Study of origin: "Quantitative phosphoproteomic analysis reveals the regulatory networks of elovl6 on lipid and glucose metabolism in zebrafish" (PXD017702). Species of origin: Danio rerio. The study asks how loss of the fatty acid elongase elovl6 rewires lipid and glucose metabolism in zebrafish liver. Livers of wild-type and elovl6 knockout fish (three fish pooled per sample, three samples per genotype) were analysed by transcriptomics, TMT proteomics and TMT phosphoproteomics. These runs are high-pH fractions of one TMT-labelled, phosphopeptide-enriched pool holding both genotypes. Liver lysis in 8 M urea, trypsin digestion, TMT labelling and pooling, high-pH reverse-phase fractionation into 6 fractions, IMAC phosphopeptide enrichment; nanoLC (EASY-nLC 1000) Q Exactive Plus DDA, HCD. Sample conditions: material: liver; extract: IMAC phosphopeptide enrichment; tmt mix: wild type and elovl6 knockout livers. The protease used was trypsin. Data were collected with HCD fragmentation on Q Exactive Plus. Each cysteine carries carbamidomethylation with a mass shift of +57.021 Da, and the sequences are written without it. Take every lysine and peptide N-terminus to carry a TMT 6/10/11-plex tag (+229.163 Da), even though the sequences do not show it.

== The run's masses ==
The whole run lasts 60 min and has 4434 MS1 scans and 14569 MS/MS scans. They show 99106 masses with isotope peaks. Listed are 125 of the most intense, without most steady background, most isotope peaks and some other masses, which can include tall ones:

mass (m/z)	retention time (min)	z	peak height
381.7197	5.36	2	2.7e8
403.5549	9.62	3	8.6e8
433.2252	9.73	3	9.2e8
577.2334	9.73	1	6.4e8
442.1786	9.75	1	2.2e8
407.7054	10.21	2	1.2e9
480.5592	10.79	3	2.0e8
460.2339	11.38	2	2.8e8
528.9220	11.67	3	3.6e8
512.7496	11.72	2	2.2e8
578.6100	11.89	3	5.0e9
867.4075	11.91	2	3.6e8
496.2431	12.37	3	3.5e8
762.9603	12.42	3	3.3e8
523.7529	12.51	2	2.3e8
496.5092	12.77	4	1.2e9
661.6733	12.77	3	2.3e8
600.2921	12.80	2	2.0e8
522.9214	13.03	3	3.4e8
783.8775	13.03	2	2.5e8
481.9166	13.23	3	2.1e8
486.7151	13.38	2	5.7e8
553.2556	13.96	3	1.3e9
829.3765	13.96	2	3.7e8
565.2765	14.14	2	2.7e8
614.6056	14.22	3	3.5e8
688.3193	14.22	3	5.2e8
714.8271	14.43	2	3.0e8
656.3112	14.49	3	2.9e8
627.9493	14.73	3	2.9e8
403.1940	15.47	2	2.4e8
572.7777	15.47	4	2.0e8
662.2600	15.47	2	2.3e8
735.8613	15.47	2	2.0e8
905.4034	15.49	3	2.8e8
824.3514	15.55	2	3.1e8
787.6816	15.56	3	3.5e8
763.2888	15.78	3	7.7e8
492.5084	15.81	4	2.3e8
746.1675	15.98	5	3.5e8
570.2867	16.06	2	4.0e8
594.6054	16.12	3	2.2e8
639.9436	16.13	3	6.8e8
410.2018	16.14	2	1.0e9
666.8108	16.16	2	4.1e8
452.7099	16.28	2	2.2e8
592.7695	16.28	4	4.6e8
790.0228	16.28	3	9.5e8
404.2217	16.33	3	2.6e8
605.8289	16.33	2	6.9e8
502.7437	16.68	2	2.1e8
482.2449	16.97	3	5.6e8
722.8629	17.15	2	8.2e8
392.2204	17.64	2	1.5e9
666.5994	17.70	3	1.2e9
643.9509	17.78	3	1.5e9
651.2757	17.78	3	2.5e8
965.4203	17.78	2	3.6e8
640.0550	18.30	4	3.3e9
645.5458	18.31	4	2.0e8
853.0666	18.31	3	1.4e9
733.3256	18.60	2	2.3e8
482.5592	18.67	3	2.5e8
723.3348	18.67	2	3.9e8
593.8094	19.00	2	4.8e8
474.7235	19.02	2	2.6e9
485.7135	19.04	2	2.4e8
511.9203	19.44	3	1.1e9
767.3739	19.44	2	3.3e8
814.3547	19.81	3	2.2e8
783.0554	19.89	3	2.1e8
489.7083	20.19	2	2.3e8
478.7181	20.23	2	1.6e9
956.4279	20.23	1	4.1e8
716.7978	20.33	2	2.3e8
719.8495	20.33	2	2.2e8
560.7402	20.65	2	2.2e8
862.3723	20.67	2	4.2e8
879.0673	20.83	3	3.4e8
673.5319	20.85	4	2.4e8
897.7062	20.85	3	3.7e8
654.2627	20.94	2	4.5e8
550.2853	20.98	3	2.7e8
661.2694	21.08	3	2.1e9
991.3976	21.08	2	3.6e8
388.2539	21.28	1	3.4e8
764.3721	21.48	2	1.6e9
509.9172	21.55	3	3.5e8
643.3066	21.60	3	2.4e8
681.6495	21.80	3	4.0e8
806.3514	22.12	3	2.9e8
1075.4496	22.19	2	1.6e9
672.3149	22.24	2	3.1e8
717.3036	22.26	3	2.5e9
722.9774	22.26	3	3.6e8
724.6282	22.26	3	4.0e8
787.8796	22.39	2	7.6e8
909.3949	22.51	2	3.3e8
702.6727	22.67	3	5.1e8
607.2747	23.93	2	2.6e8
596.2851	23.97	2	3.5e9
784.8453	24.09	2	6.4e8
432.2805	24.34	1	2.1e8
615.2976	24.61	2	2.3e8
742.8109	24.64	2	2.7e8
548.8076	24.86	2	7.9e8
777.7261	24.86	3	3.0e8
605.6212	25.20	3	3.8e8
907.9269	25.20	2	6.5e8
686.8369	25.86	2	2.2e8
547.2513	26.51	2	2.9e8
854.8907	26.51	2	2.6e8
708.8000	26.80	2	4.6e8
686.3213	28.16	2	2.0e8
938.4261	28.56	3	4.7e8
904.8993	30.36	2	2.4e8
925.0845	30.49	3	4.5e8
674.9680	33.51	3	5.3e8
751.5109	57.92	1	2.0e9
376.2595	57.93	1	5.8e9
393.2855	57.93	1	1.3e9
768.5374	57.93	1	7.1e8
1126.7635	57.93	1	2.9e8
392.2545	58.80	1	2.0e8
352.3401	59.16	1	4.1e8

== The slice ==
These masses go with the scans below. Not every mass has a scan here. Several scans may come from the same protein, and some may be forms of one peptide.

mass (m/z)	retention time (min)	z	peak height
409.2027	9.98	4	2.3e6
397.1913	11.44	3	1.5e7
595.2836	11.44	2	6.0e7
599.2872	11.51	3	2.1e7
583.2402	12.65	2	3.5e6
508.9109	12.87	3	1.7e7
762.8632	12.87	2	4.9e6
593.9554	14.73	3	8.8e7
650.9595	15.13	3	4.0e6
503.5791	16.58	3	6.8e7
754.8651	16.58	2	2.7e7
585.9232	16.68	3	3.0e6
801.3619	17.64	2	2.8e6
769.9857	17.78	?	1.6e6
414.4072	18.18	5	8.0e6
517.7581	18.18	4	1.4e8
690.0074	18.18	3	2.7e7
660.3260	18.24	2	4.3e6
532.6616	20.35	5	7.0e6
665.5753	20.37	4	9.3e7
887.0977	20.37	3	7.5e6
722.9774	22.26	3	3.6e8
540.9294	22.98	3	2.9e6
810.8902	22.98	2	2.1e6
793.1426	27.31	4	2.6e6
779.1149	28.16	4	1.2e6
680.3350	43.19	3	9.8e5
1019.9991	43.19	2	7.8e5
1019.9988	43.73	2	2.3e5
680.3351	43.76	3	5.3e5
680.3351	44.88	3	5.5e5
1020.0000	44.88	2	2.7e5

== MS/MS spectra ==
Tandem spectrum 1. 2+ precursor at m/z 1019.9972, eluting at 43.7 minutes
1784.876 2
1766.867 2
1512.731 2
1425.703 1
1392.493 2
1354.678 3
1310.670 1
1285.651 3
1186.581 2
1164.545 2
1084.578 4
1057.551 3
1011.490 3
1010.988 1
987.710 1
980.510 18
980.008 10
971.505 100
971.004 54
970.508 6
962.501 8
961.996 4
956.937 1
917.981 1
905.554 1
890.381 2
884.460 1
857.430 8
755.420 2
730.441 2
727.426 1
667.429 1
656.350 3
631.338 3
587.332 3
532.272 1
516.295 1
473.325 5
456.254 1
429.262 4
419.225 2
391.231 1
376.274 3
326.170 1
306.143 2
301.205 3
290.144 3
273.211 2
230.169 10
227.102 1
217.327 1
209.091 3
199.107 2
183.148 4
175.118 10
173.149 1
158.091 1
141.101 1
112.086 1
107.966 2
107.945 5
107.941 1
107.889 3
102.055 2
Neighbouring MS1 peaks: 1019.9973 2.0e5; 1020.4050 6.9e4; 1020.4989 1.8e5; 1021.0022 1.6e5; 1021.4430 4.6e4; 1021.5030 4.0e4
Marked peaks: 175.118: y1; 290.144: y2; 532.272: y4; 631.338: y5; 857.430: y7; 970.508: y8; 1057.551: y9; 1186.581: y10; 1285.651: y11; 301.205: b1; 429.262: b2; 516.295: b3; 587.332: b4; 158.091: y1-NH3; 1354.678: y12-H3PO4; 1425.703: y13-H3PO4; 1512.731: y14-H3PO4; 656.350: b5-H3PO4; 755.420: b6-H3PO4; 884.460: b7-H3PO4; 1084.578: b9-H3PO4; 1164.545: b9-H2O; 1310.670: b11-H3PO4; 273.211: a1; 971.004: precursor-H3PO4++; 1010.988: precursor-H2O++; 199.107: internal PE-CO; 209.091: internal PE-H2O; 227.102: internal PE; 326.170: internal PEV; 102.055: E immonium; 112.086: R-NH3 immonium; 230.169: intact tag; 971.505: precursor-H3PO4++ isotope; 1011.490: precursor-H2O++ isotope
Peptide call: AQSAS[Phospho]VESIPEVLEDR 99%
Protein: Golgi-specific brefeldin A-resistance guanine nucleotide exchange factor 1 isoform X1 (gbf1, A0AA54CV65)

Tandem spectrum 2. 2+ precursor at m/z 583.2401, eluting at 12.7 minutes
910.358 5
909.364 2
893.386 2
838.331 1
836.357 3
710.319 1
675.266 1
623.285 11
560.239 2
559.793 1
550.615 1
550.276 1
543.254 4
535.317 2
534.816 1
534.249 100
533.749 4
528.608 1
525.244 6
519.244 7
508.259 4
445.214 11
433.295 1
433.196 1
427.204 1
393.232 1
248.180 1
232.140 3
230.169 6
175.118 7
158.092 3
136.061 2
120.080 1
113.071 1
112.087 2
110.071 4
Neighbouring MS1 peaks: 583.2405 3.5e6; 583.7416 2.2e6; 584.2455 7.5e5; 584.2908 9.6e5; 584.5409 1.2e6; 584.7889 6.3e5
Marked peaks: -
Peptide call: unassigned

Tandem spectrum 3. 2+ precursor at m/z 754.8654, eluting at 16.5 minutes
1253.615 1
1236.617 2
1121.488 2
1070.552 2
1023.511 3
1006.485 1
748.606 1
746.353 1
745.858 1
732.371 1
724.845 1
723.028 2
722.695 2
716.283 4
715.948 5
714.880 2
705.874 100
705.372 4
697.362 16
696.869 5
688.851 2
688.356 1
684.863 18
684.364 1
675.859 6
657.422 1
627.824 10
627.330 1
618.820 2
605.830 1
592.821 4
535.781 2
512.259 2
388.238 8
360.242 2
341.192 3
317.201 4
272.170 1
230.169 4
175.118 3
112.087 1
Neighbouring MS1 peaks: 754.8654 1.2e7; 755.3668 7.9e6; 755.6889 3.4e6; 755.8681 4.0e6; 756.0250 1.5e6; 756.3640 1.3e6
Marked peaks: 175.118: y1; 1121.488: y10; 317.201: b1; 388.238: b2; 1070.552: b9; 535.781: b9++; 341.192: y3-H3PO4; 1023.511: y10-H3PO4; 512.259: y10-H3PO4++; 618.820: b11-H3PO4++; 360.242: a2; 705.874: precursor-H3PO4++; 745.858: precursor-H2O++; 746.353: precursor-NH3++; 112.087: R-NH3 immonium; 230.169: intact tag
Peptide call: SAPSGPMGRPS[Phospho]R 90%
Protein: RNA-binding motif protein, X chromosome (rbmx, Q7ZWA3)

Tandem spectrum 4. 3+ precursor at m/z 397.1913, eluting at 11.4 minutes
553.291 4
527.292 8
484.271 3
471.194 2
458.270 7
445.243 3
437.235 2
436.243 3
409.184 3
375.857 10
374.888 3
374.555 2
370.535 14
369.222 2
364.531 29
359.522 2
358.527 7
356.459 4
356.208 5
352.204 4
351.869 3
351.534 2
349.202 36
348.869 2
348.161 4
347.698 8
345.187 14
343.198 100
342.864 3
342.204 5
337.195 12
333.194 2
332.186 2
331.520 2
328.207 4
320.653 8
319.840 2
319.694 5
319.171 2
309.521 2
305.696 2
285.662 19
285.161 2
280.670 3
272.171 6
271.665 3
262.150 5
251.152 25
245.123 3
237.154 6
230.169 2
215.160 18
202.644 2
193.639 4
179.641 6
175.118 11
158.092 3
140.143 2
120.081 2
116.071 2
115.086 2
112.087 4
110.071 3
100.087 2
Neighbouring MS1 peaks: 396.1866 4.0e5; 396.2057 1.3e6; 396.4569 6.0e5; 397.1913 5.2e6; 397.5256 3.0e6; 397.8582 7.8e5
Marked peaks: 175.118: y1; 262.150: y2; 409.184: y3; 193.639: b1++; 251.152: b2++; 158.092: y1-NH3; 245.123: y2-NH3; 345.187: y3-CH4SO; 458.270: y4-CH4SO; 484.271: b2-NH3; 285.662: b3-H3PO4++; 342.204: b4-H3PO4++; 364.531: precursor-H3PO4+++; 375.857: precursor-CH4SO+++; 112.087: R-NH3 immonium; 230.169: intact tag
Peptide call: RDS[Phospho]LM[Oxidation]SR 99%
Protein: RNA-binding motif protein, X chromosome (rbmx, Q7ZWA3)

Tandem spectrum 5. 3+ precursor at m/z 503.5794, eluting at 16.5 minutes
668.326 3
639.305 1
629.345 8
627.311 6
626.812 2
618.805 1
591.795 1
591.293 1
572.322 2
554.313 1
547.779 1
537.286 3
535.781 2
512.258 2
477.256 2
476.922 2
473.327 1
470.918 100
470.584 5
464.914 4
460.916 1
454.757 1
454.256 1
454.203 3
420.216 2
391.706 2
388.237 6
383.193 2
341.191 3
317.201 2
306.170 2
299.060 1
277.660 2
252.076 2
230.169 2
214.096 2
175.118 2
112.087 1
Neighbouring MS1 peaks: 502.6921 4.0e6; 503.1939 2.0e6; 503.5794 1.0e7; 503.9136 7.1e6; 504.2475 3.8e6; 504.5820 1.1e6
Same neutral mass as scan 3, at another charge and at about the same time. Recurring here: that scan's b1, b2, b9++ and y1.
Marked peaks: 175.118: y1; 317.201: b1; 388.237: b2; 572.322: b4; 629.345: b5; 535.781: b9++; 341.191: y3-H3PO4; 277.660: y5-H3PO4++; 391.706: y7-H3PO4++; 420.216: y8-H3PO4++; 512.258: y10-H3PO4++; 547.779: y11-H3PO4++; 554.313: b4-H2O; 470.918: precursor-H3PO4+++; 112.087: R-NH3 immonium; 230.169: intact tag
Peptide call: SAPSGPMGRPS[Phospho]R 99%
Protein: RNA-binding motif protein, X chromosome (rbmx, Q7ZWA3)

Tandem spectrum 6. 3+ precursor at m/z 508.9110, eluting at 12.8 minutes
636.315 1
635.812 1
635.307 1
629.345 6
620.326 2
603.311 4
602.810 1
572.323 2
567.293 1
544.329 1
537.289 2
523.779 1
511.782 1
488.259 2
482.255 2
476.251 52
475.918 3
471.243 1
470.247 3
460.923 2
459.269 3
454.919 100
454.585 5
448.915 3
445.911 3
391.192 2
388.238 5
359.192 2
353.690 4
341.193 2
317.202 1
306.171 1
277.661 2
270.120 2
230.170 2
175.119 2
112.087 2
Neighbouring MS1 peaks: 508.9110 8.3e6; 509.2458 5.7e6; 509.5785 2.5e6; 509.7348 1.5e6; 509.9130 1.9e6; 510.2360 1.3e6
Compared with scan 5, this peptide measures about 15.99 Da heavier. The peaks in common include that scan's b1, b2, b4, b5 and y1.
Marked peaks: 175.119: y1; 317.202: b1; 388.238: b2; 572.323: b4; 629.345: b5; 341.193: y3-H3PO4; 277.661: y5-H3PO4++; 544.329: a4; 476.251: precursor-H3PO4+++; 112.087: R-NH3 immonium; 230.170: intact tag
Peptide call: SAPSGPM[Oxidation]GRPS[Phospho]R 98%
Protein: RNA-binding motif protein, X chromosome (rbmx, Q7ZWA3)

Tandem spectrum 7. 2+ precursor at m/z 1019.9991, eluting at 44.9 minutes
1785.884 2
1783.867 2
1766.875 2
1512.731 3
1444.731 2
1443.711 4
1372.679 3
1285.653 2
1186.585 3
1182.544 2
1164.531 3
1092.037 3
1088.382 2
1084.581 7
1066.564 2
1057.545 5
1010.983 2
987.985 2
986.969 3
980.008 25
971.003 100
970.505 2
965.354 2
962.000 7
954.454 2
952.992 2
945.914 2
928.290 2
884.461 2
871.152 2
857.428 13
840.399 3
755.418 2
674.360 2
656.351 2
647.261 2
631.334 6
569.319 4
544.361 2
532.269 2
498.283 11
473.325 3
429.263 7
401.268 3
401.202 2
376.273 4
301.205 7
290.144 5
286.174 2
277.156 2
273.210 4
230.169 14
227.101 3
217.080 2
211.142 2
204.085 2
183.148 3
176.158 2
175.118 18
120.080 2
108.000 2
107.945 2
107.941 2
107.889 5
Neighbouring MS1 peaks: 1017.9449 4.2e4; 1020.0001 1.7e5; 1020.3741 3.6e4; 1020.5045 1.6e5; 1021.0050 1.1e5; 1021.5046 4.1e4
The same precursor as scan 1. A modification may sit on another residue here, which would move the fragments between the two sites. Recurring here: that scan's y2, y4, y5, y7, y8, y9, y10 and y11.
Marked peaks: 175.118: y1; 290.144: y2; 532.269: y4; 631.334: y5; 857.428: y7; 970.505: y8; 1057.545: y9; 1186.585: y10; 1285.653: y11; 1372.679: y12; 1443.711: y13; 301.205: b1; 429.263: b2; 1182.544: b9; 840.399: y7-NH3; 1512.731: y14-H3PO4; 498.283: b3-H3PO4; 569.319: b4-H3PO4; 656.351: b5-H3PO4; 755.418: b6-H3PO4; 884.461: b7-H3PO4; 1084.581: b9-H3PO4; 1164.531: b9-H2O; 1766.875: b15-H3PO4; 273.210: a1; 401.268: a2; 971.003: precursor-H3PO4++; 1010.983: precursor-H2O++; 183.148: internal IP-CO; 211.142: internal IP; 217.080: internal ES; 227.101: internal PE; 230.169: intact tag
Peptide call: AQS[Phospho]ASVESIPEVLEDR 99%
Protein: Golgi-specific brefeldin A-resistance guanine nucleotide exchange factor 1 isoform X1 (gbf1, A0AA54CV65)

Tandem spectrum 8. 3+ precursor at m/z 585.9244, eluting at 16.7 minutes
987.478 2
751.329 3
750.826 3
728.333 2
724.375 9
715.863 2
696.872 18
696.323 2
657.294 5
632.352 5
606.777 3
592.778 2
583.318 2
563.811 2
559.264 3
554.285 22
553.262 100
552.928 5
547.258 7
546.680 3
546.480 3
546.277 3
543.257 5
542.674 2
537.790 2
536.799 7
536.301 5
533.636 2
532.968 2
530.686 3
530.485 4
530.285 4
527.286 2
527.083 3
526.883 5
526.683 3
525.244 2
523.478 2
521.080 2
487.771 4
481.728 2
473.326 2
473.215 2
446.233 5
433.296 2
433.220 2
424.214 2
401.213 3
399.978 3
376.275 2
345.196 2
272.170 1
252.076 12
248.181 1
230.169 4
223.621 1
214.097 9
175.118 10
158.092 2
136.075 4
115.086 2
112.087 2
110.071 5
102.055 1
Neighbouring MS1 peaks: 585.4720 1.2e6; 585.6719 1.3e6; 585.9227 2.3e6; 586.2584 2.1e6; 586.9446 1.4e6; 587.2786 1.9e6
Marked peaks: 175.118: y1; 446.233: y4; 223.621: y4++; 696.323: y6; 345.196: b1; 158.092: y1-NH3; 547.258: y10-H3PO4++; 657.294: y12-H3PO4++; 424.214: b6-H3PO4++; 481.728: b7-H3PO4++; 525.244: b8-H3PO4++; 606.777: b9-H3PO4++; 553.262: precursor-H3PO4+++; 112.087: R-NH3 immonium; 136.075: Y immonium; 230.169: intact tag
Peptide call: DGYGS[Phospho]RDSYPSSR 80%
Protein: RNA-binding motif protein, X chromosome (rbmx, Q7ZWA3), if the peptide is right

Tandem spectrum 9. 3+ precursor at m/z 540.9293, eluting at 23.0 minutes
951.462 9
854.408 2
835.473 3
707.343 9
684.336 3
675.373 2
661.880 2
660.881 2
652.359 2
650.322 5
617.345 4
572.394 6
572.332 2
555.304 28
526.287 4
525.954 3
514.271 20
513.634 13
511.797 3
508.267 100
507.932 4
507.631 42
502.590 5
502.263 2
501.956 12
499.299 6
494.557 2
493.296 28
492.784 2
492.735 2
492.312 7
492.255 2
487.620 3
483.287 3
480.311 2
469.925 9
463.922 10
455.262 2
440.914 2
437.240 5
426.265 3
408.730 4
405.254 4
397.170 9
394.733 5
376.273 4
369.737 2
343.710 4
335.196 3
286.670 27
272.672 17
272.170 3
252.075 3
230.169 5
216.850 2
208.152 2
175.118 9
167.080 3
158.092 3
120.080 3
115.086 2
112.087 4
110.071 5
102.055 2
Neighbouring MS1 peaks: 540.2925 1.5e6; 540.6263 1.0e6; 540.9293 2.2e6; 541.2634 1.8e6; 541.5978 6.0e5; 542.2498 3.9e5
Marked peaks: 572.332: b3; 286.670: b3++; 335.196: b4++; 408.730: b5++; 437.240: b6++; 397.170: y4-H3PO4; 650.322: y6-H3PO4; 707.343: y7-H3PO4; 854.408: y8-H3PO4; 951.462: y9-H3PO4; 426.265: b2-NH3; 555.304: b3-NH3; 652.359: b4-NH3; 508.267: precursor-H3PO4+++; 102.055: E immonium; 112.087: R-NH3 immonium; 120.080: F immonium; 230.169: intact tag
Peptide call: RGEPFGPRPPS[Phospho]D 99%
Protein: Transport and Golgi organization protein 1 homolog (mia3, F1R5N2)

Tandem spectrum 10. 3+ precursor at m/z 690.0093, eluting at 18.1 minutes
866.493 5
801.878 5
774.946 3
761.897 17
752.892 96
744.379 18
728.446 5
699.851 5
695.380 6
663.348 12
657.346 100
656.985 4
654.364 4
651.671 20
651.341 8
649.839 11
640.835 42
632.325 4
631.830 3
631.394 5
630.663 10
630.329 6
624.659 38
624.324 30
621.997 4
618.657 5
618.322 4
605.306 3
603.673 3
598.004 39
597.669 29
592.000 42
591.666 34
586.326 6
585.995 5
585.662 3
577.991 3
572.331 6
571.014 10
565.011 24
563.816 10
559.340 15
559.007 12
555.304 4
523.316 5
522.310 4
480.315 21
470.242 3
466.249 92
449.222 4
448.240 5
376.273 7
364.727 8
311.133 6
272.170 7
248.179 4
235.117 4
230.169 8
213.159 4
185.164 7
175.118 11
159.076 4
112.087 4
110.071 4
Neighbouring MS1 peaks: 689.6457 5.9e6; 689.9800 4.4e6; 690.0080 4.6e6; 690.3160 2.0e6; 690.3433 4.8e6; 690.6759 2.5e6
Marked peaks: 175.118: y1; 466.249: y4; 572.331: b3; 563.816: b8++; 801.878: b12++; 448.240: y4-H2O; 449.222: y4-NH3; 699.851: y13-H3PO4++; 555.304: b3-NH3; 695.380: b11-H3PO4++; 752.892: b12-H3PO4++; 657.346: precursor-H3PO4+++; 110.071: H immonium; 112.087: R-NH3 immonium; 230.169: intact tag
Peptide call: RGEPFGPRPPS[Phospho]DPHGR 90%
Protein: Transport and Golgi organization protein 1 homolog (mia3, F1R5N2)

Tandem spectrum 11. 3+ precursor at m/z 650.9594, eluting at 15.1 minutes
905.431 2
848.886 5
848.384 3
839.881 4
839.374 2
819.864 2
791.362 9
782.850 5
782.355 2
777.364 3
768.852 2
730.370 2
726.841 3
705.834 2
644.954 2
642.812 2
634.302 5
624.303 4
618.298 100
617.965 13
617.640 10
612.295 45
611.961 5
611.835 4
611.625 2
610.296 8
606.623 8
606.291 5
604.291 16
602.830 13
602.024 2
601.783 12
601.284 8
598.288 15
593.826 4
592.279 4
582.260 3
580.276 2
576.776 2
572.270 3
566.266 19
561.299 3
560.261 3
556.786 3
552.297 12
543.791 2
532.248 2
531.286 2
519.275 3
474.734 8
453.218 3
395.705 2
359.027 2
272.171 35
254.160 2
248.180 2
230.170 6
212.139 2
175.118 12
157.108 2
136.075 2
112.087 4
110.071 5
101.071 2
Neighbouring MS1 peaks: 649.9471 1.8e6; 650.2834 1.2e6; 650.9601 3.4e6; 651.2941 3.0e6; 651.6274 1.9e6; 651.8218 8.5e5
Marked peaks: 175.118: y1; 272.171: y2; 474.734: y9++; 532.248: y10++; 610.296: y11++; 157.108: y1-H2O; 254.160: y2-H2O; 601.783: y11-NH3++; 519.275: b3-H3PO4; 634.302: b4-H3PO4; 395.705: b5-H3PO4++; 905.431: b6-H3PO4; 453.218: b6-H3PO4++; 726.841: b12-H3PO4++; 791.362: b13-H3PO4++; 618.298: precursor-H3PO4+++; 644.954: precursor-H2O+++; 112.087: R-NH3 immonium; 136.075: Y immonium; 230.170: intact tag
Peptide call: GYS[Phospho]DRDGYGGGREPR 99%
Protein: RNA-binding motif protein, X chromosome (rbmx, Q7ZWA3)

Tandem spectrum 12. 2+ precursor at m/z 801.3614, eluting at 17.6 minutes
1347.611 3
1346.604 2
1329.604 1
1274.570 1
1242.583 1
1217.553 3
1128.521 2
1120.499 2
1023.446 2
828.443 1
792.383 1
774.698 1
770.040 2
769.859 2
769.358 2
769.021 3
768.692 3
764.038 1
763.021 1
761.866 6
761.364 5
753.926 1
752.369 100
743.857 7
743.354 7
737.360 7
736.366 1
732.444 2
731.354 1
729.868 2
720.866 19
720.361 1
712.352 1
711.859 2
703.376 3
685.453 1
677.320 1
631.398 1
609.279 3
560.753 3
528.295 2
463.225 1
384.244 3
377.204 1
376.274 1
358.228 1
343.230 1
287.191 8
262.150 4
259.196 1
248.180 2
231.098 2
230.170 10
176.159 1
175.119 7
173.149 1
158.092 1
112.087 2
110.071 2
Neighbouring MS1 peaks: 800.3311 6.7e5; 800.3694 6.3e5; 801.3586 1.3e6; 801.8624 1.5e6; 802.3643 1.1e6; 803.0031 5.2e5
Marked peaks: 175.119: y1; 262.150: y2; 463.225: y5; 287.191: b1; 384.244: b2; 828.443: b6; 158.092: y1-NH3; 1023.446: y11-H3PO4; 1120.499: y12-H3PO4; 560.753: y12-H3PO4++; 1217.553: y13-H3PO4; 609.279: y13-H3PO4++; 1242.583: b12-H3PO4; 259.196: a1; 752.369: precursor-H3PO4++; 112.087: R-NH3 immonium; 230.170: intact tag
Peptide call: GPPPSYS[Phospho]GSGGSSR 55%; GPPPSYSGS[Phospho]GGSSR 40%
The doubt is over which residue is modified.
Protein: RNA-binding motif protein, X chromosome (rbmx, Q7ZWA3)

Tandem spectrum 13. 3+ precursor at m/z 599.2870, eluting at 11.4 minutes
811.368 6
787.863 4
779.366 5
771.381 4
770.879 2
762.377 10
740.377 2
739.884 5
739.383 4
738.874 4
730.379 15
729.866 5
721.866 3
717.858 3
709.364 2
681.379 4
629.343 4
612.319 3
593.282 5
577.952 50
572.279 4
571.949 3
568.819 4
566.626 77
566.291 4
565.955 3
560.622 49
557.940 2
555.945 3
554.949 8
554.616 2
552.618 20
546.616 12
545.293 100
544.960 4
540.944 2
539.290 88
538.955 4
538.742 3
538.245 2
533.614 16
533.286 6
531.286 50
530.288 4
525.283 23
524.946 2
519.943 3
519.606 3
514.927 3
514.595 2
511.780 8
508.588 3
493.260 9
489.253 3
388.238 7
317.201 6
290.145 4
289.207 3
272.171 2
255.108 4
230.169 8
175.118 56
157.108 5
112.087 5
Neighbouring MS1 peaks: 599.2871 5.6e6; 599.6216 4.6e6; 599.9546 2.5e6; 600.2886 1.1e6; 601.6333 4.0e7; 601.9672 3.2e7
Against scan 6, the neutral mass is about 271.13 Da heavier. Shared peaks include scan 6's b1, b2, b5 and y1.
Marked peaks: 175.118: y1; 290.145: y2; 317.201: b1; 388.238: b2; 629.343: b5; 811.368: b13++; 157.108: y1-H2O; 612.319: y5-H3PO4; 762.377: b13-H3PO4++; 289.207: a1; 566.626: precursor-H3PO4+++; 577.952: precursor-CH4SO+++; 593.282: precursor-H2O+++; 112.087: R-NH3 immonium; 230.169: intact tag
Peptide call: SAPSGPM[Oxidation]GRPS[Phospho]RDR 85%
Protein: RNA-binding motif protein, X chromosome (rbmx, Q7ZWA3)

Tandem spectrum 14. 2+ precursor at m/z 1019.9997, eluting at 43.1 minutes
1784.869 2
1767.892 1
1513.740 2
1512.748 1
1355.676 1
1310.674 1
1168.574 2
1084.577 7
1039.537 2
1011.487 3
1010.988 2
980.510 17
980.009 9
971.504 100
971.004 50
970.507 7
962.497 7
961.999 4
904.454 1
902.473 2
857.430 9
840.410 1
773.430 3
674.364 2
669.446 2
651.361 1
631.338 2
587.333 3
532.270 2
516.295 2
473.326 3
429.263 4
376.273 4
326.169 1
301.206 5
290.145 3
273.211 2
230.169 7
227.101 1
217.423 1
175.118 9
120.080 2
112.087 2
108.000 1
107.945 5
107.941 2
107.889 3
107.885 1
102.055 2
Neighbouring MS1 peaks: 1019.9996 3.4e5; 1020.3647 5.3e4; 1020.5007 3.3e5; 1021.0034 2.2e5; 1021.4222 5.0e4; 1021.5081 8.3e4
The same precursor as scan 7, but 2 min earlier. A modification may sit on another residue here, which would move the fragments between the two sites. Recurring here: scan 7's b1, b2, y1, y2, y4, y5, y7 and y8.
Marked peaks: 175.118: y1; 290.145: y2; 532.270: y4; 631.338: y5; 857.430: y7; 970.507: y8; 301.206: b1; 429.263: b2; 516.295: b3; 587.333: b4; 674.364: b5; 773.430: b6; 902.473: b7; 840.410: y7-NH3; 1039.537: y9-H3PO4; 1168.574: y10-H3PO4; 1512.748: y14-H3PO4; 1084.577: b9-H3PO4; 1310.674: b11-H3PO4; 273.211: a1; 971.004: precursor-H3PO4++; 1010.988: precursor-H2O++; 1011.487: precursor-NH3++; 227.101: internal PE; 326.169: internal PEV; 102.055: E immonium; 112.087: R-NH3 immonium; 230.169: intact tag; 971.504: precursor-H3PO4++ isotope; 1513.740: y14-H3PO4 isotope
Peptide call: AQSASVES[Phospho]IPEVLEDR 99%
Protein: Golgi-specific brefeldin A-resistance guanine nucleotide exchange factor 1 isoform X1 (gbf1, A0AA54CV65)

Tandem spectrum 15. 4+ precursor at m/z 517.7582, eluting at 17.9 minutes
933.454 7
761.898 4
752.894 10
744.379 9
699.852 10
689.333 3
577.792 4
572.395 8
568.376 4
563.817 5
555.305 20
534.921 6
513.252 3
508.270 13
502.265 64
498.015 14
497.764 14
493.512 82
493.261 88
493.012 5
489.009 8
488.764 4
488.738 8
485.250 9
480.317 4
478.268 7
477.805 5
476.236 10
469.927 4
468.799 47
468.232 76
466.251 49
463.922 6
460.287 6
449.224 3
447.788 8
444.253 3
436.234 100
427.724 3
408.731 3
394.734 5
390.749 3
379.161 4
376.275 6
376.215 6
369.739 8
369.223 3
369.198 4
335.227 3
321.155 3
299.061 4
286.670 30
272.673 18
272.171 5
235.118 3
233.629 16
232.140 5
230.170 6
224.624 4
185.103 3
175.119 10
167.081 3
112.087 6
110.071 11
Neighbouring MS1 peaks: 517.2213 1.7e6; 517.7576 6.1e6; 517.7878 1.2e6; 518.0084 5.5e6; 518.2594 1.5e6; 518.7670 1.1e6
Same neutral mass as scan 10, in a different charge state and at about the same time. The peaks in common include scan 10's b8++, y1 and y4.
Marked peaks: 175.119: y1; 232.140: y2; 369.198: y3; 185.103: y3++; 466.251: y4; 233.629: y4++; 286.670: b3++; 408.731: b5++; 563.817: b8++; 376.215: b8+++; 534.921: b12+++; 449.224: y4-NH3; 577.792: y11-H3PO4++; 699.852: y13-H3PO4++; 555.305: b3-NH3; 752.894: b12-H3PO4++; 493.261: precursor-H3PO4++++; 513.252: precursor-H2O++++; 110.071: H immonium; 112.087: R-NH3 immonium; 230.170: intact tag; 493.512: precursor-H3PO4++++ isotope
Peptide call: RGEPFGPRPPS[Phospho]DPHGR 99%
Protein: Transport and Golgi organization protein 1 homolog (mia3, F1R5N2)

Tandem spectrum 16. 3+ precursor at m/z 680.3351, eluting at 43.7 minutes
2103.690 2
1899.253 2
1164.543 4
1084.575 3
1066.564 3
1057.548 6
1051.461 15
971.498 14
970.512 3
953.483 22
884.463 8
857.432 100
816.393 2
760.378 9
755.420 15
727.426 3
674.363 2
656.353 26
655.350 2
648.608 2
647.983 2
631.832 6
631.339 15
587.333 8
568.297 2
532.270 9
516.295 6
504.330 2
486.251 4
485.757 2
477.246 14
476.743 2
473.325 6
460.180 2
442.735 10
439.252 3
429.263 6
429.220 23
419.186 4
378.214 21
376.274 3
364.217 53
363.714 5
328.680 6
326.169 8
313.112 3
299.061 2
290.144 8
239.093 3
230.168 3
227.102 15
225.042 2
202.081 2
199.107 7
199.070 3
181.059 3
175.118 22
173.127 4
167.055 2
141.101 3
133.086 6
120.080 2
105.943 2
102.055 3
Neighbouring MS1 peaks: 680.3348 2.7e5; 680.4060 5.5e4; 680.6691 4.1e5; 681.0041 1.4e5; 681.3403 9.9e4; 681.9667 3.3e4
The same neutral mass as scan 7, in a different charge state. A modification may sit on another residue here, which would move the fragments between the two sites. The peaks in common include that scan's b2, y1, y2, y4, y5, y7, y8 and y9.
Marked peaks: 175.118: y1; 290.144: y2; 419.186: y3; 532.270: y4; 631.339: y5; 760.378: y6; 857.432: y7; 429.220: y7++; 970.512: y8; 485.757: y8++; 1057.548: y9; 429.263: b2; 516.295: b3; 587.333: b4; 953.483: y8-NH3; 477.246: y8-NH3++; 656.353: b5-H3PO4; 755.420: b6-H3PO4; 884.463: b7-H3PO4; 971.498: b8-H3PO4; 1051.461: b8-H2O; 1084.575: b9-H3PO4; 1164.543: b9-H2O; 199.107: internal PE-CO; 227.102: internal PE; 326.169: internal PEV; 439.252: internal IPEV; 568.297: internal PEVLE; 102.055: E immonium; 230.168: intact tag
Peptide call: AQSAS[Phospho]VESIPEVLEDR 99%
Protein: Golgi-specific brefeldin A-resistance guanine nucleotide exchange factor 1 isoform X1 (gbf1, A0AA54CV65)

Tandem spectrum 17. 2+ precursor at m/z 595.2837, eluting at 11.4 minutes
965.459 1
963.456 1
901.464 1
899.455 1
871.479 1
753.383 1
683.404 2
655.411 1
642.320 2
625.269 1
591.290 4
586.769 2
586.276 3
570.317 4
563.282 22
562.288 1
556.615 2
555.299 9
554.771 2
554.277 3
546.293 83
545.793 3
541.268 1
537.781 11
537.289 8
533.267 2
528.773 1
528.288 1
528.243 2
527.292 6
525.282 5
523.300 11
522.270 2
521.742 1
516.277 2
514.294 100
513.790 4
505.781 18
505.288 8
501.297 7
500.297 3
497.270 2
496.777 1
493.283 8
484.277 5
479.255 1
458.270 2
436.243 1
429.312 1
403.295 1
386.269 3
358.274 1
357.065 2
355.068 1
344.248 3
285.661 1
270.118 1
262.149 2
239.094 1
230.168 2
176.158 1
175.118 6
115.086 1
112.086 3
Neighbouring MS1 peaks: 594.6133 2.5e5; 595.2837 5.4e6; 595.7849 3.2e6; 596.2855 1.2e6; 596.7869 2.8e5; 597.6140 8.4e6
Marked peaks: 175.118: y1; 262.149: y2; 522.270: y4; 386.269: b1; 501.297: b2; 458.270: y4-CH4SO; 591.290: y5-H3PO4; 625.269: y5-CH4SO; 484.277: b2-NH3; 570.317: b3-H3PO4; 683.404: b4-H3PO4; 358.274: a1; 546.293: precursor-H3PO4++; 563.282: precursor-CH4SO++; 586.276: precursor-H2O++; 586.769: precursor-NH3++; 112.086: R-NH3 immonium; 230.168: intact tag
Peptide call: RDS[Phospho]LM[Oxidation]SR 99%
Protein: RNA-binding motif protein, X chromosome (rbmx, Q7ZWA3)

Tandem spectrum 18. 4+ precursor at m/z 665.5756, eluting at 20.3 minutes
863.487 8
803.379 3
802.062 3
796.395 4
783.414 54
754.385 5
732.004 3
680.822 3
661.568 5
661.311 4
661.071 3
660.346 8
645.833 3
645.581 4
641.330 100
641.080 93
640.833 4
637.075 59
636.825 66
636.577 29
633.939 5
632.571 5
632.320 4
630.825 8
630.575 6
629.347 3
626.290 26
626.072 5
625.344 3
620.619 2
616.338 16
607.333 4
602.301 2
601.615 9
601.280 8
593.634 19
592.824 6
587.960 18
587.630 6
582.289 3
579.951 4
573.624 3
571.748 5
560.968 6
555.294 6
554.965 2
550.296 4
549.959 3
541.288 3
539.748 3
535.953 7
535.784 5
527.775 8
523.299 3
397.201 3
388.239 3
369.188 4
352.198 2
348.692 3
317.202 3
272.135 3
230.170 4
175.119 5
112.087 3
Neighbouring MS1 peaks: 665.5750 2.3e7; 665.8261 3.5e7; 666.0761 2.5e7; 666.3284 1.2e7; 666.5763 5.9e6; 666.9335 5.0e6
Against scan 5, the neutral mass is about 1150.56 Da heavier. Recurring here: scan 5's b1, b2, b5, b9++ and y1.
Marked peaks: 175.119: y1; 523.299: y5; 783.414: y7; 527.775: y9++; 601.615: y15+++; 317.202: b1; 388.239: b2; 629.347: b5; 535.784: b9++; 803.379: b13++; 626.290: b15+++; 732.004: b18+++; 352.198: y3-NH3; 754.385: b13-H3PO4++; 641.080: precursor-H3PO4++++; 661.071: precursor-H2O++++; 661.311: precursor-NH3++++; 369.188: internal RDP; 112.087: R-NH3 immonium; 230.170: intact tag; 641.330: precursor-H3PO4++++ isotope; 661.568: precursor-NH3++++ isotope
Peptide call: SAPSGPMGRPS[Phospho]RDRDPYGPPPR 95%
Protein: RNA-binding motif protein, X chromosome (rbmx, Q7ZWA3)

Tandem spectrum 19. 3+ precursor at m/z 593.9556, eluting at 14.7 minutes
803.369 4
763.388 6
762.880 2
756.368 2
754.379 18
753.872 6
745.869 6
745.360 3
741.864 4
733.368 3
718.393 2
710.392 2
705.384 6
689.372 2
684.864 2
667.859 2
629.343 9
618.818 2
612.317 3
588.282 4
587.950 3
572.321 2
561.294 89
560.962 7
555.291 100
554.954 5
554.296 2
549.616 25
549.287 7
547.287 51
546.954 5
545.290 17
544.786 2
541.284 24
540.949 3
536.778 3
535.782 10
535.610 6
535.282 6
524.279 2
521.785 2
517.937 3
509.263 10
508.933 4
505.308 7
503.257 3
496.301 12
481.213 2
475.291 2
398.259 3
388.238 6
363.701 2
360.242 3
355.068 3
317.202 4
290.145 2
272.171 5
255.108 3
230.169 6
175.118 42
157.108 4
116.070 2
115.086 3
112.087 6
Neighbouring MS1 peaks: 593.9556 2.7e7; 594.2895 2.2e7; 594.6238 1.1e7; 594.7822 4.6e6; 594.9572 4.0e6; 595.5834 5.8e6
Relative to scan 13, this peptide measures about 15.99 Da lighter. Recurring here: scan 13's b1, b2, b5, y1 and y2. Shifted by that mass, divided by the ion's charge: that scan's b13++ to 803.369.
Marked peaks: 175.118: y1; 290.145: y2; 317.202: b1; 388.238: b2; 572.321: b4; 629.343: b5; 535.782: b9++; 803.369: b13++; 157.108: y1-H2O; 612.317: y5-H3PO4; 618.818: b11-H3PO4++; 754.379: b13-H3PO4++; 360.242: a2; 561.294: precursor-H3PO4+++; 587.950: precursor-H2O+++; 588.282: precursor-NH3+++; 112.087: R-NH3 immonium; 230.169: intact tag
Peptide call: SAPSGPMGRPS[Phospho]RDR 99%
Protein: RNA-binding motif protein, X chromosome (rbmx, Q7ZWA3)

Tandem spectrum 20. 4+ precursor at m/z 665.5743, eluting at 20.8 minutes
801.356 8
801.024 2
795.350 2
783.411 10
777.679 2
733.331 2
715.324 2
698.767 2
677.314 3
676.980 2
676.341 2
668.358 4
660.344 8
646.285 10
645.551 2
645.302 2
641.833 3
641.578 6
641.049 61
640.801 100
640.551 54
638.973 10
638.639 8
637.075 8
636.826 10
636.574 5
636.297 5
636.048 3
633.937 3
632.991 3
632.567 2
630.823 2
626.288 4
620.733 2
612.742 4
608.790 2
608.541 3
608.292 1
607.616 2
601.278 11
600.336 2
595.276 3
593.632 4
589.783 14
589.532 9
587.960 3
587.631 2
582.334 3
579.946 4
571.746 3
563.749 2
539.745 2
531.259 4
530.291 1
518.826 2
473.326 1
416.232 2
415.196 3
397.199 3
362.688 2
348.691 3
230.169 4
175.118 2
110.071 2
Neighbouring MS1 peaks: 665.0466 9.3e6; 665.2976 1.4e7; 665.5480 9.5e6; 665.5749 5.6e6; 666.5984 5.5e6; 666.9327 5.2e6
Marked peaks: 175.118: y1; 783.411: y7; 795.350: y13++; 645.302: y16+++; 587.960: b14+++; 626.288: b15+++; 230.169: intact tag
Peptide call: SAPSGPMGRPS[Phospho]RDRDPYGPPPR 25%; SAPS[Phospho]GPMGRPSRDRDPYGPPPR 20%; S[Phospho]APSGPMGRPSRDRDPYGPPPR 15%
The doubt is over which residue is modified.
Protein: RNA-binding motif protein, X chromosome (rbmx, Q7ZWA3), if the peptide is right

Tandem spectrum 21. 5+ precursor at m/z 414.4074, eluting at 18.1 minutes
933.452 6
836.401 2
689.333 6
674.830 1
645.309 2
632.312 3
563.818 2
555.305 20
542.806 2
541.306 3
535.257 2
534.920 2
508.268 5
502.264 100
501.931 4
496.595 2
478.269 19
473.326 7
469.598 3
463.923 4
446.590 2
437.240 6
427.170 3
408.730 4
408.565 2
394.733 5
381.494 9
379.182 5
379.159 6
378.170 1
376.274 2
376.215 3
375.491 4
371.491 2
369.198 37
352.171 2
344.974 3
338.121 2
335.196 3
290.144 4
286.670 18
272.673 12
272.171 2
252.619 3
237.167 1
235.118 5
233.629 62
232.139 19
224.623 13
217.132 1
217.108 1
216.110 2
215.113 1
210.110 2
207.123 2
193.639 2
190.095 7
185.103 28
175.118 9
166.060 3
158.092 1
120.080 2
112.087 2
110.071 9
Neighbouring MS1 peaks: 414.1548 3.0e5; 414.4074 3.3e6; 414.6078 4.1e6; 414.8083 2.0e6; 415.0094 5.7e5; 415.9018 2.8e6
The same neutral mass as scan 15, in a different charge state and at about the same time. Recurring here: scan 15's b8++, b8+++, b12+++, y1, y2, y3, y3++ and y4++.
Marked peaks: 175.118: y1; 232.139: y2; 369.198: y3; 185.103: y3++; 233.629: y4++; 193.639: b1++; 286.670: b3++; 335.196: b4++; 408.730: b5++; 437.240: b6++; 563.818: b8++; 376.215: b8+++; 408.565: b9+++; 534.920: b12+++; 158.092: y1-NH3; 215.113: y2-NH3; 352.171: y3-NH3; 555.305: b3-NH3; 207.123: internal PH-CO; 235.118: internal PH; 110.071: H immonium; 112.087: R-NH3 immonium; 120.080: F immonium; 535.257: b12+++ isotope
Peptide call: RGEPFGPRPPS[Phospho]DPHGR 99%
Protein: Transport and Golgi organization protein 1 homolog (mia3, F1R5N2)

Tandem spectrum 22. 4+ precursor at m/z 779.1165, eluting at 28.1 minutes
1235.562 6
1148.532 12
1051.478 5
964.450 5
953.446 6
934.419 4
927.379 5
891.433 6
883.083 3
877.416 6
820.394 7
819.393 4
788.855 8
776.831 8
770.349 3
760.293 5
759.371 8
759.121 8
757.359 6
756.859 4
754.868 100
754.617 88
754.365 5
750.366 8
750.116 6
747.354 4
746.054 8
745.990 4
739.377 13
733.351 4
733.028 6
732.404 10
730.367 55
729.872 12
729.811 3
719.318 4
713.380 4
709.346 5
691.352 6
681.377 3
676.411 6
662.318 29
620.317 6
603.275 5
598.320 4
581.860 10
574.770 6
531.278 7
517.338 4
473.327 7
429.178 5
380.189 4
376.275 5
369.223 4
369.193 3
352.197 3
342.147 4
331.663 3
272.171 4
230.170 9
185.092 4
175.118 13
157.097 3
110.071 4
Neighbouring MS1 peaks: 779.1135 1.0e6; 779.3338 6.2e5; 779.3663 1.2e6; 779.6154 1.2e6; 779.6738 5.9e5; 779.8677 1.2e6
Marked peaks: 175.118: y1; 272.171: y2; 369.223: y3; 676.411: y6; 517.338: y7++; 581.860: y8++; 732.404: y11++; 819.393: b5; 934.419: b6; 603.275: b8++; 352.197: y3-NH3; 719.318: b10-H3PO4++; 776.831: b11-H3PO4++; 927.379: b14-H3PO4++; 754.617: precursor-H3PO4++++; 230.170: intact tag; 754.868: precursor-H3PO4++++ isotope
Peptide call: EETTEDRDYS[Phospho]DGEDEKPPLPPR 98%
Protein: Phosphatidylinositol 3,4,5-trisphosphate 5-phosphatase 2A (inppl1a, Q2I6J1)

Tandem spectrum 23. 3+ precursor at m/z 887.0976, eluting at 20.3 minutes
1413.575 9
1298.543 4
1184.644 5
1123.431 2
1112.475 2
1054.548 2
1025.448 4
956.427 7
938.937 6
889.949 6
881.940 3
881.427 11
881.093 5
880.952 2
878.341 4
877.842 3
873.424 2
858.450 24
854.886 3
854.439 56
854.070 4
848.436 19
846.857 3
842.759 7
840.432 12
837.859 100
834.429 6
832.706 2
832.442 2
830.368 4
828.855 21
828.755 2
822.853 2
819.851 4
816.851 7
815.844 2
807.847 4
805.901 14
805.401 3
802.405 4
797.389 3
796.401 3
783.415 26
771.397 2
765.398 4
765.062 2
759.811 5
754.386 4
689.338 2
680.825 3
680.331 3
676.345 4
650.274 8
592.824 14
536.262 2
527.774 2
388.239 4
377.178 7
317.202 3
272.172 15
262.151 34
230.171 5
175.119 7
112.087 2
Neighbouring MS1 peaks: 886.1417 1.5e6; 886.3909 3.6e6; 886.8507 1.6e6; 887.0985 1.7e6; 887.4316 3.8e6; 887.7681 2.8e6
Marked peaks: 175.119: y1; 272.172: y2; 262.151: y5++; 783.415: y7; 1054.548: y9; 527.774: y9++; 317.202: b1; 388.239: b2; 881.427: b14++; 938.937: b15++; 754.386: b13-H3PO4++; 832.442: b14-H3PO4++; 889.949: b15-H3PO4++; 854.439: precursor-H3PO4+++; 881.093: precursor-H2O+++; 112.087: R-NH3 immonium; 230.171: intact tag
Peptide call: SAPS[Phospho]GPMGRPSRDRDPYGPPPR 50%; SAPSGPMGRPS[Phospho]RDRDPYGPPPR 40%
The doubt is over which residue is modified.
Protein: RNA-binding motif protein, X chromosome (rbmx, Q7ZWA3)

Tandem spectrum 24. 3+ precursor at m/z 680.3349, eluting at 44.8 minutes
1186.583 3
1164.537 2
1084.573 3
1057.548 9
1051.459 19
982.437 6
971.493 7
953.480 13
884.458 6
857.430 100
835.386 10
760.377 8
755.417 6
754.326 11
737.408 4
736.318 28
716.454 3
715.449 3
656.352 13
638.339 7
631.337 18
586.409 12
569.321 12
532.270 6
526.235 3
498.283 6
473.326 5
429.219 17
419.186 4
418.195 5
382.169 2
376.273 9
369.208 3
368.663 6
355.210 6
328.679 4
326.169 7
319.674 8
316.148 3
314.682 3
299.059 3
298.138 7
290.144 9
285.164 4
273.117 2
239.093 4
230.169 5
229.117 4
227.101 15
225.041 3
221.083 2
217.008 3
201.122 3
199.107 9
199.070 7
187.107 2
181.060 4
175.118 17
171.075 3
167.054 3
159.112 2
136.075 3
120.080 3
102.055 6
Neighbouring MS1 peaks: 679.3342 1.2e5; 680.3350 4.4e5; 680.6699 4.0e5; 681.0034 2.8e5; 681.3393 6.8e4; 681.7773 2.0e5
The same precursor as scan 16. A modification may sit on another residue here, which would move the fragments between the two sites. Recurring here: scan 16's y2, y3, y4, y5, y6, y7, y7++ and y9.
Marked peaks: 175.118: y1; 290.144: y2; 419.186: y3; 532.270: y4; 631.337: y5; 760.377: y6; 857.430: y7; 429.219: y7++; 1057.548: y9; 1186.583: y10; 754.326: b5; 982.437: b7; 273.117: y2-NH3; 953.480: y8-NH3; 498.283: b3-H3PO4; 569.321: b4-H3PO4; 656.352: b5-H3PO4; 736.318: b5-H2O; 755.417: b6-H3PO4; 835.386: b6-H2O; 884.458: b7-H3PO4; 971.493: b8-H3PO4; 1051.459: b8-H2O; 1084.573: b9-H3PO4; 1164.537: b9-H2O; 159.112: internal SV-CO; 187.107: internal SV; 199.107: internal PE-CO; 201.122: internal SI; 227.101: internal PE; 229.117: internal VE; 298.138: internal SVE-H2O; 316.148: internal SVE; 326.169: internal PEV; 102.055: E immonium; 230.169: intact tag
Peptide call: AQS[Phospho]ASVESIPEVLEDR 99%
Protein: Golgi-specific brefeldin A-resistance guanine nucleotide exchange factor 1 isoform X1 (gbf1, A0AA54CV65)

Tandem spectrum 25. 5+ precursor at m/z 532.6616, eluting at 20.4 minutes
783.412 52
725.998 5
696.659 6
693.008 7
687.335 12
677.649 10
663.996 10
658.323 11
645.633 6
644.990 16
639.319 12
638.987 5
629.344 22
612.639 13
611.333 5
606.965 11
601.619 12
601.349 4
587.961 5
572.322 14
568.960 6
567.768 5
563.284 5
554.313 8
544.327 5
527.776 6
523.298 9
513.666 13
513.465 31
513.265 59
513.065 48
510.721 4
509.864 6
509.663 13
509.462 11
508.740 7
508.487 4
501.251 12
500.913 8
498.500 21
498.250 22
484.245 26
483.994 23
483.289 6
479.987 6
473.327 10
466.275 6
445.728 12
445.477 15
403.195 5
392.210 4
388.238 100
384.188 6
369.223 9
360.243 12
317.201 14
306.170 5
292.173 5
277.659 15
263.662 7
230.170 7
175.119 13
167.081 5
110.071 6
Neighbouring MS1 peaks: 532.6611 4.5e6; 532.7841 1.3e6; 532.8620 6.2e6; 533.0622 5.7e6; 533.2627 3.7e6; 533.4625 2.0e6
Same neutral mass as scan 18, in a different charge state and at about the same time. The peaks in common include scan 18's b1, b2, b5, y1, y5, y7, y9++ and y15+++.
Marked peaks: 175.119: y1; 369.223: y3; 466.275: y4; 523.298: y5; 783.412: y7; 392.210: y7++; 527.776: y9++; 601.619: y15+++; 677.649: y17+++; 696.659: y18+++; 317.201: b1; 388.238: b2; 572.322: b4; 629.344: b5; 554.313: b4-H2O; 611.333: b5-H2O; 360.243: a2; 544.327: a4; 601.349: a5; 513.065: precursor-H3PO4^5; 230.170: intact tag; 513.265: precursor-H3PO4^5 isotope; 513.465: precursor-H3PO4^5 2nd isotope; 513.666: precursor-H3PO4^5 3rd isotope
Peptide call: SAPSGPMGRPS[Phospho]RDRDPYGPPPR 98%
Protein: RNA-binding motif protein, X chromosome (rbmx, Q7ZWA3)

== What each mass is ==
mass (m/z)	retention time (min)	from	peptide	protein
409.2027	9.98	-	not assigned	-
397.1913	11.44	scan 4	RDS[Phospho]LM[Oxidation]SR	rbmx
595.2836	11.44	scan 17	RDS[Phospho]LM[Oxidation]SR	rbmx
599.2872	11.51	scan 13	SAPSGPM[Oxidation]GRPS[Phospho]RDR	rbmx
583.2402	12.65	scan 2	not assigned	-
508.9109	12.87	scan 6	SAPSGPM[Oxidation]GRPS[Phospho]R	rbmx
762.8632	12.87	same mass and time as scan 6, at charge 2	SAPSGPM[Oxidation]GRPS[Phospho]R	rbmx
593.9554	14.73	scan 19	SAPSGPMGRPS[Phospho]RDR	rbmx
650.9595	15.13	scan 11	GYS[Phospho]DRDGYGGGREPR	rbmx
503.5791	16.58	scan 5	SAPSGPMGRPS[Phospho]R	rbmx
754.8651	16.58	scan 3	SAPSGPMGRPS[Phospho]R	rbmx
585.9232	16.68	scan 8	DGYGS[Phospho]RDSYPSSR (uncertain)	rbmx, if the peptide is right
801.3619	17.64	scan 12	GPPPSYS[Phospho]GSGGSSR (site uncertain)	rbmx
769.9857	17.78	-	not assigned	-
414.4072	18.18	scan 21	RGEPFGPRPPS[Phospho]DPHGR	mia3
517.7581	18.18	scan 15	RGEPFGPRPPS[Phospho]DPHGR	mia3
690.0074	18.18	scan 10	RGEPFGPRPPS[Phospho]DPHGR	mia3
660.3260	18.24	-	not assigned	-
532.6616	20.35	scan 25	SAPSGPMGRPS[Phospho]RDRDPYGPPPR	rbmx
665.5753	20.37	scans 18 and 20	SAPSGPMGRPS[Phospho]RDRDPYGPPPR	rbmx
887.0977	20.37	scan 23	SAPS[Phospho]GPMGRPSRDRDPYGPPPR (site uncertain)	rbmx
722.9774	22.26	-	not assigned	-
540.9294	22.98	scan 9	RGEPFGPRPPS[Phospho]D	mia3
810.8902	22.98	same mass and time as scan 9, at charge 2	RGEPFGPRPPS[Phospho]D	mia3
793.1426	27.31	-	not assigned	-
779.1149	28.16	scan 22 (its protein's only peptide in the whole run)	EETTEDRDYS[Phospho]DGEDEKPPLPPR	inppl1a (rests on one peptide)
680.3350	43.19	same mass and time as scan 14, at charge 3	AQSASVES[Phospho]IPEVLEDR	gbf1
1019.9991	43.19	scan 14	AQSASVES[Phospho]IPEVLEDR	gbf1
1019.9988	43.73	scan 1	AQSAS[Phospho]VESIPEVLEDR	gbf1
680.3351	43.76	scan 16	AQSAS[Phospho]VESIPEVLEDR	gbf1
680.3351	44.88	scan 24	AQS[Phospho]ASVESIPEVLEDR	gbf1
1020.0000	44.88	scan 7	AQS[Phospho]ASVESIPEVLEDR	gbf1

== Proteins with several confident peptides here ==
- Scans 3, 4, 5, 6, 11, 12, 13, 17, 18, 19, 23 and 25: 6 peptides of RNA-binding motif protein, X chromosome (rbmx, Q7ZWA3). These scans cover residues 156-184, 244-258 and 287-300 of its 379 residues. Scans 8 and 20 may belong here too.
- Scans 9, 10, 15 and 21: 2 peptides of Transport and Golgi organization protein 1 homolog (mia3, F1R5N2). These scans cover residues 1648-1663 of its 1874 residues.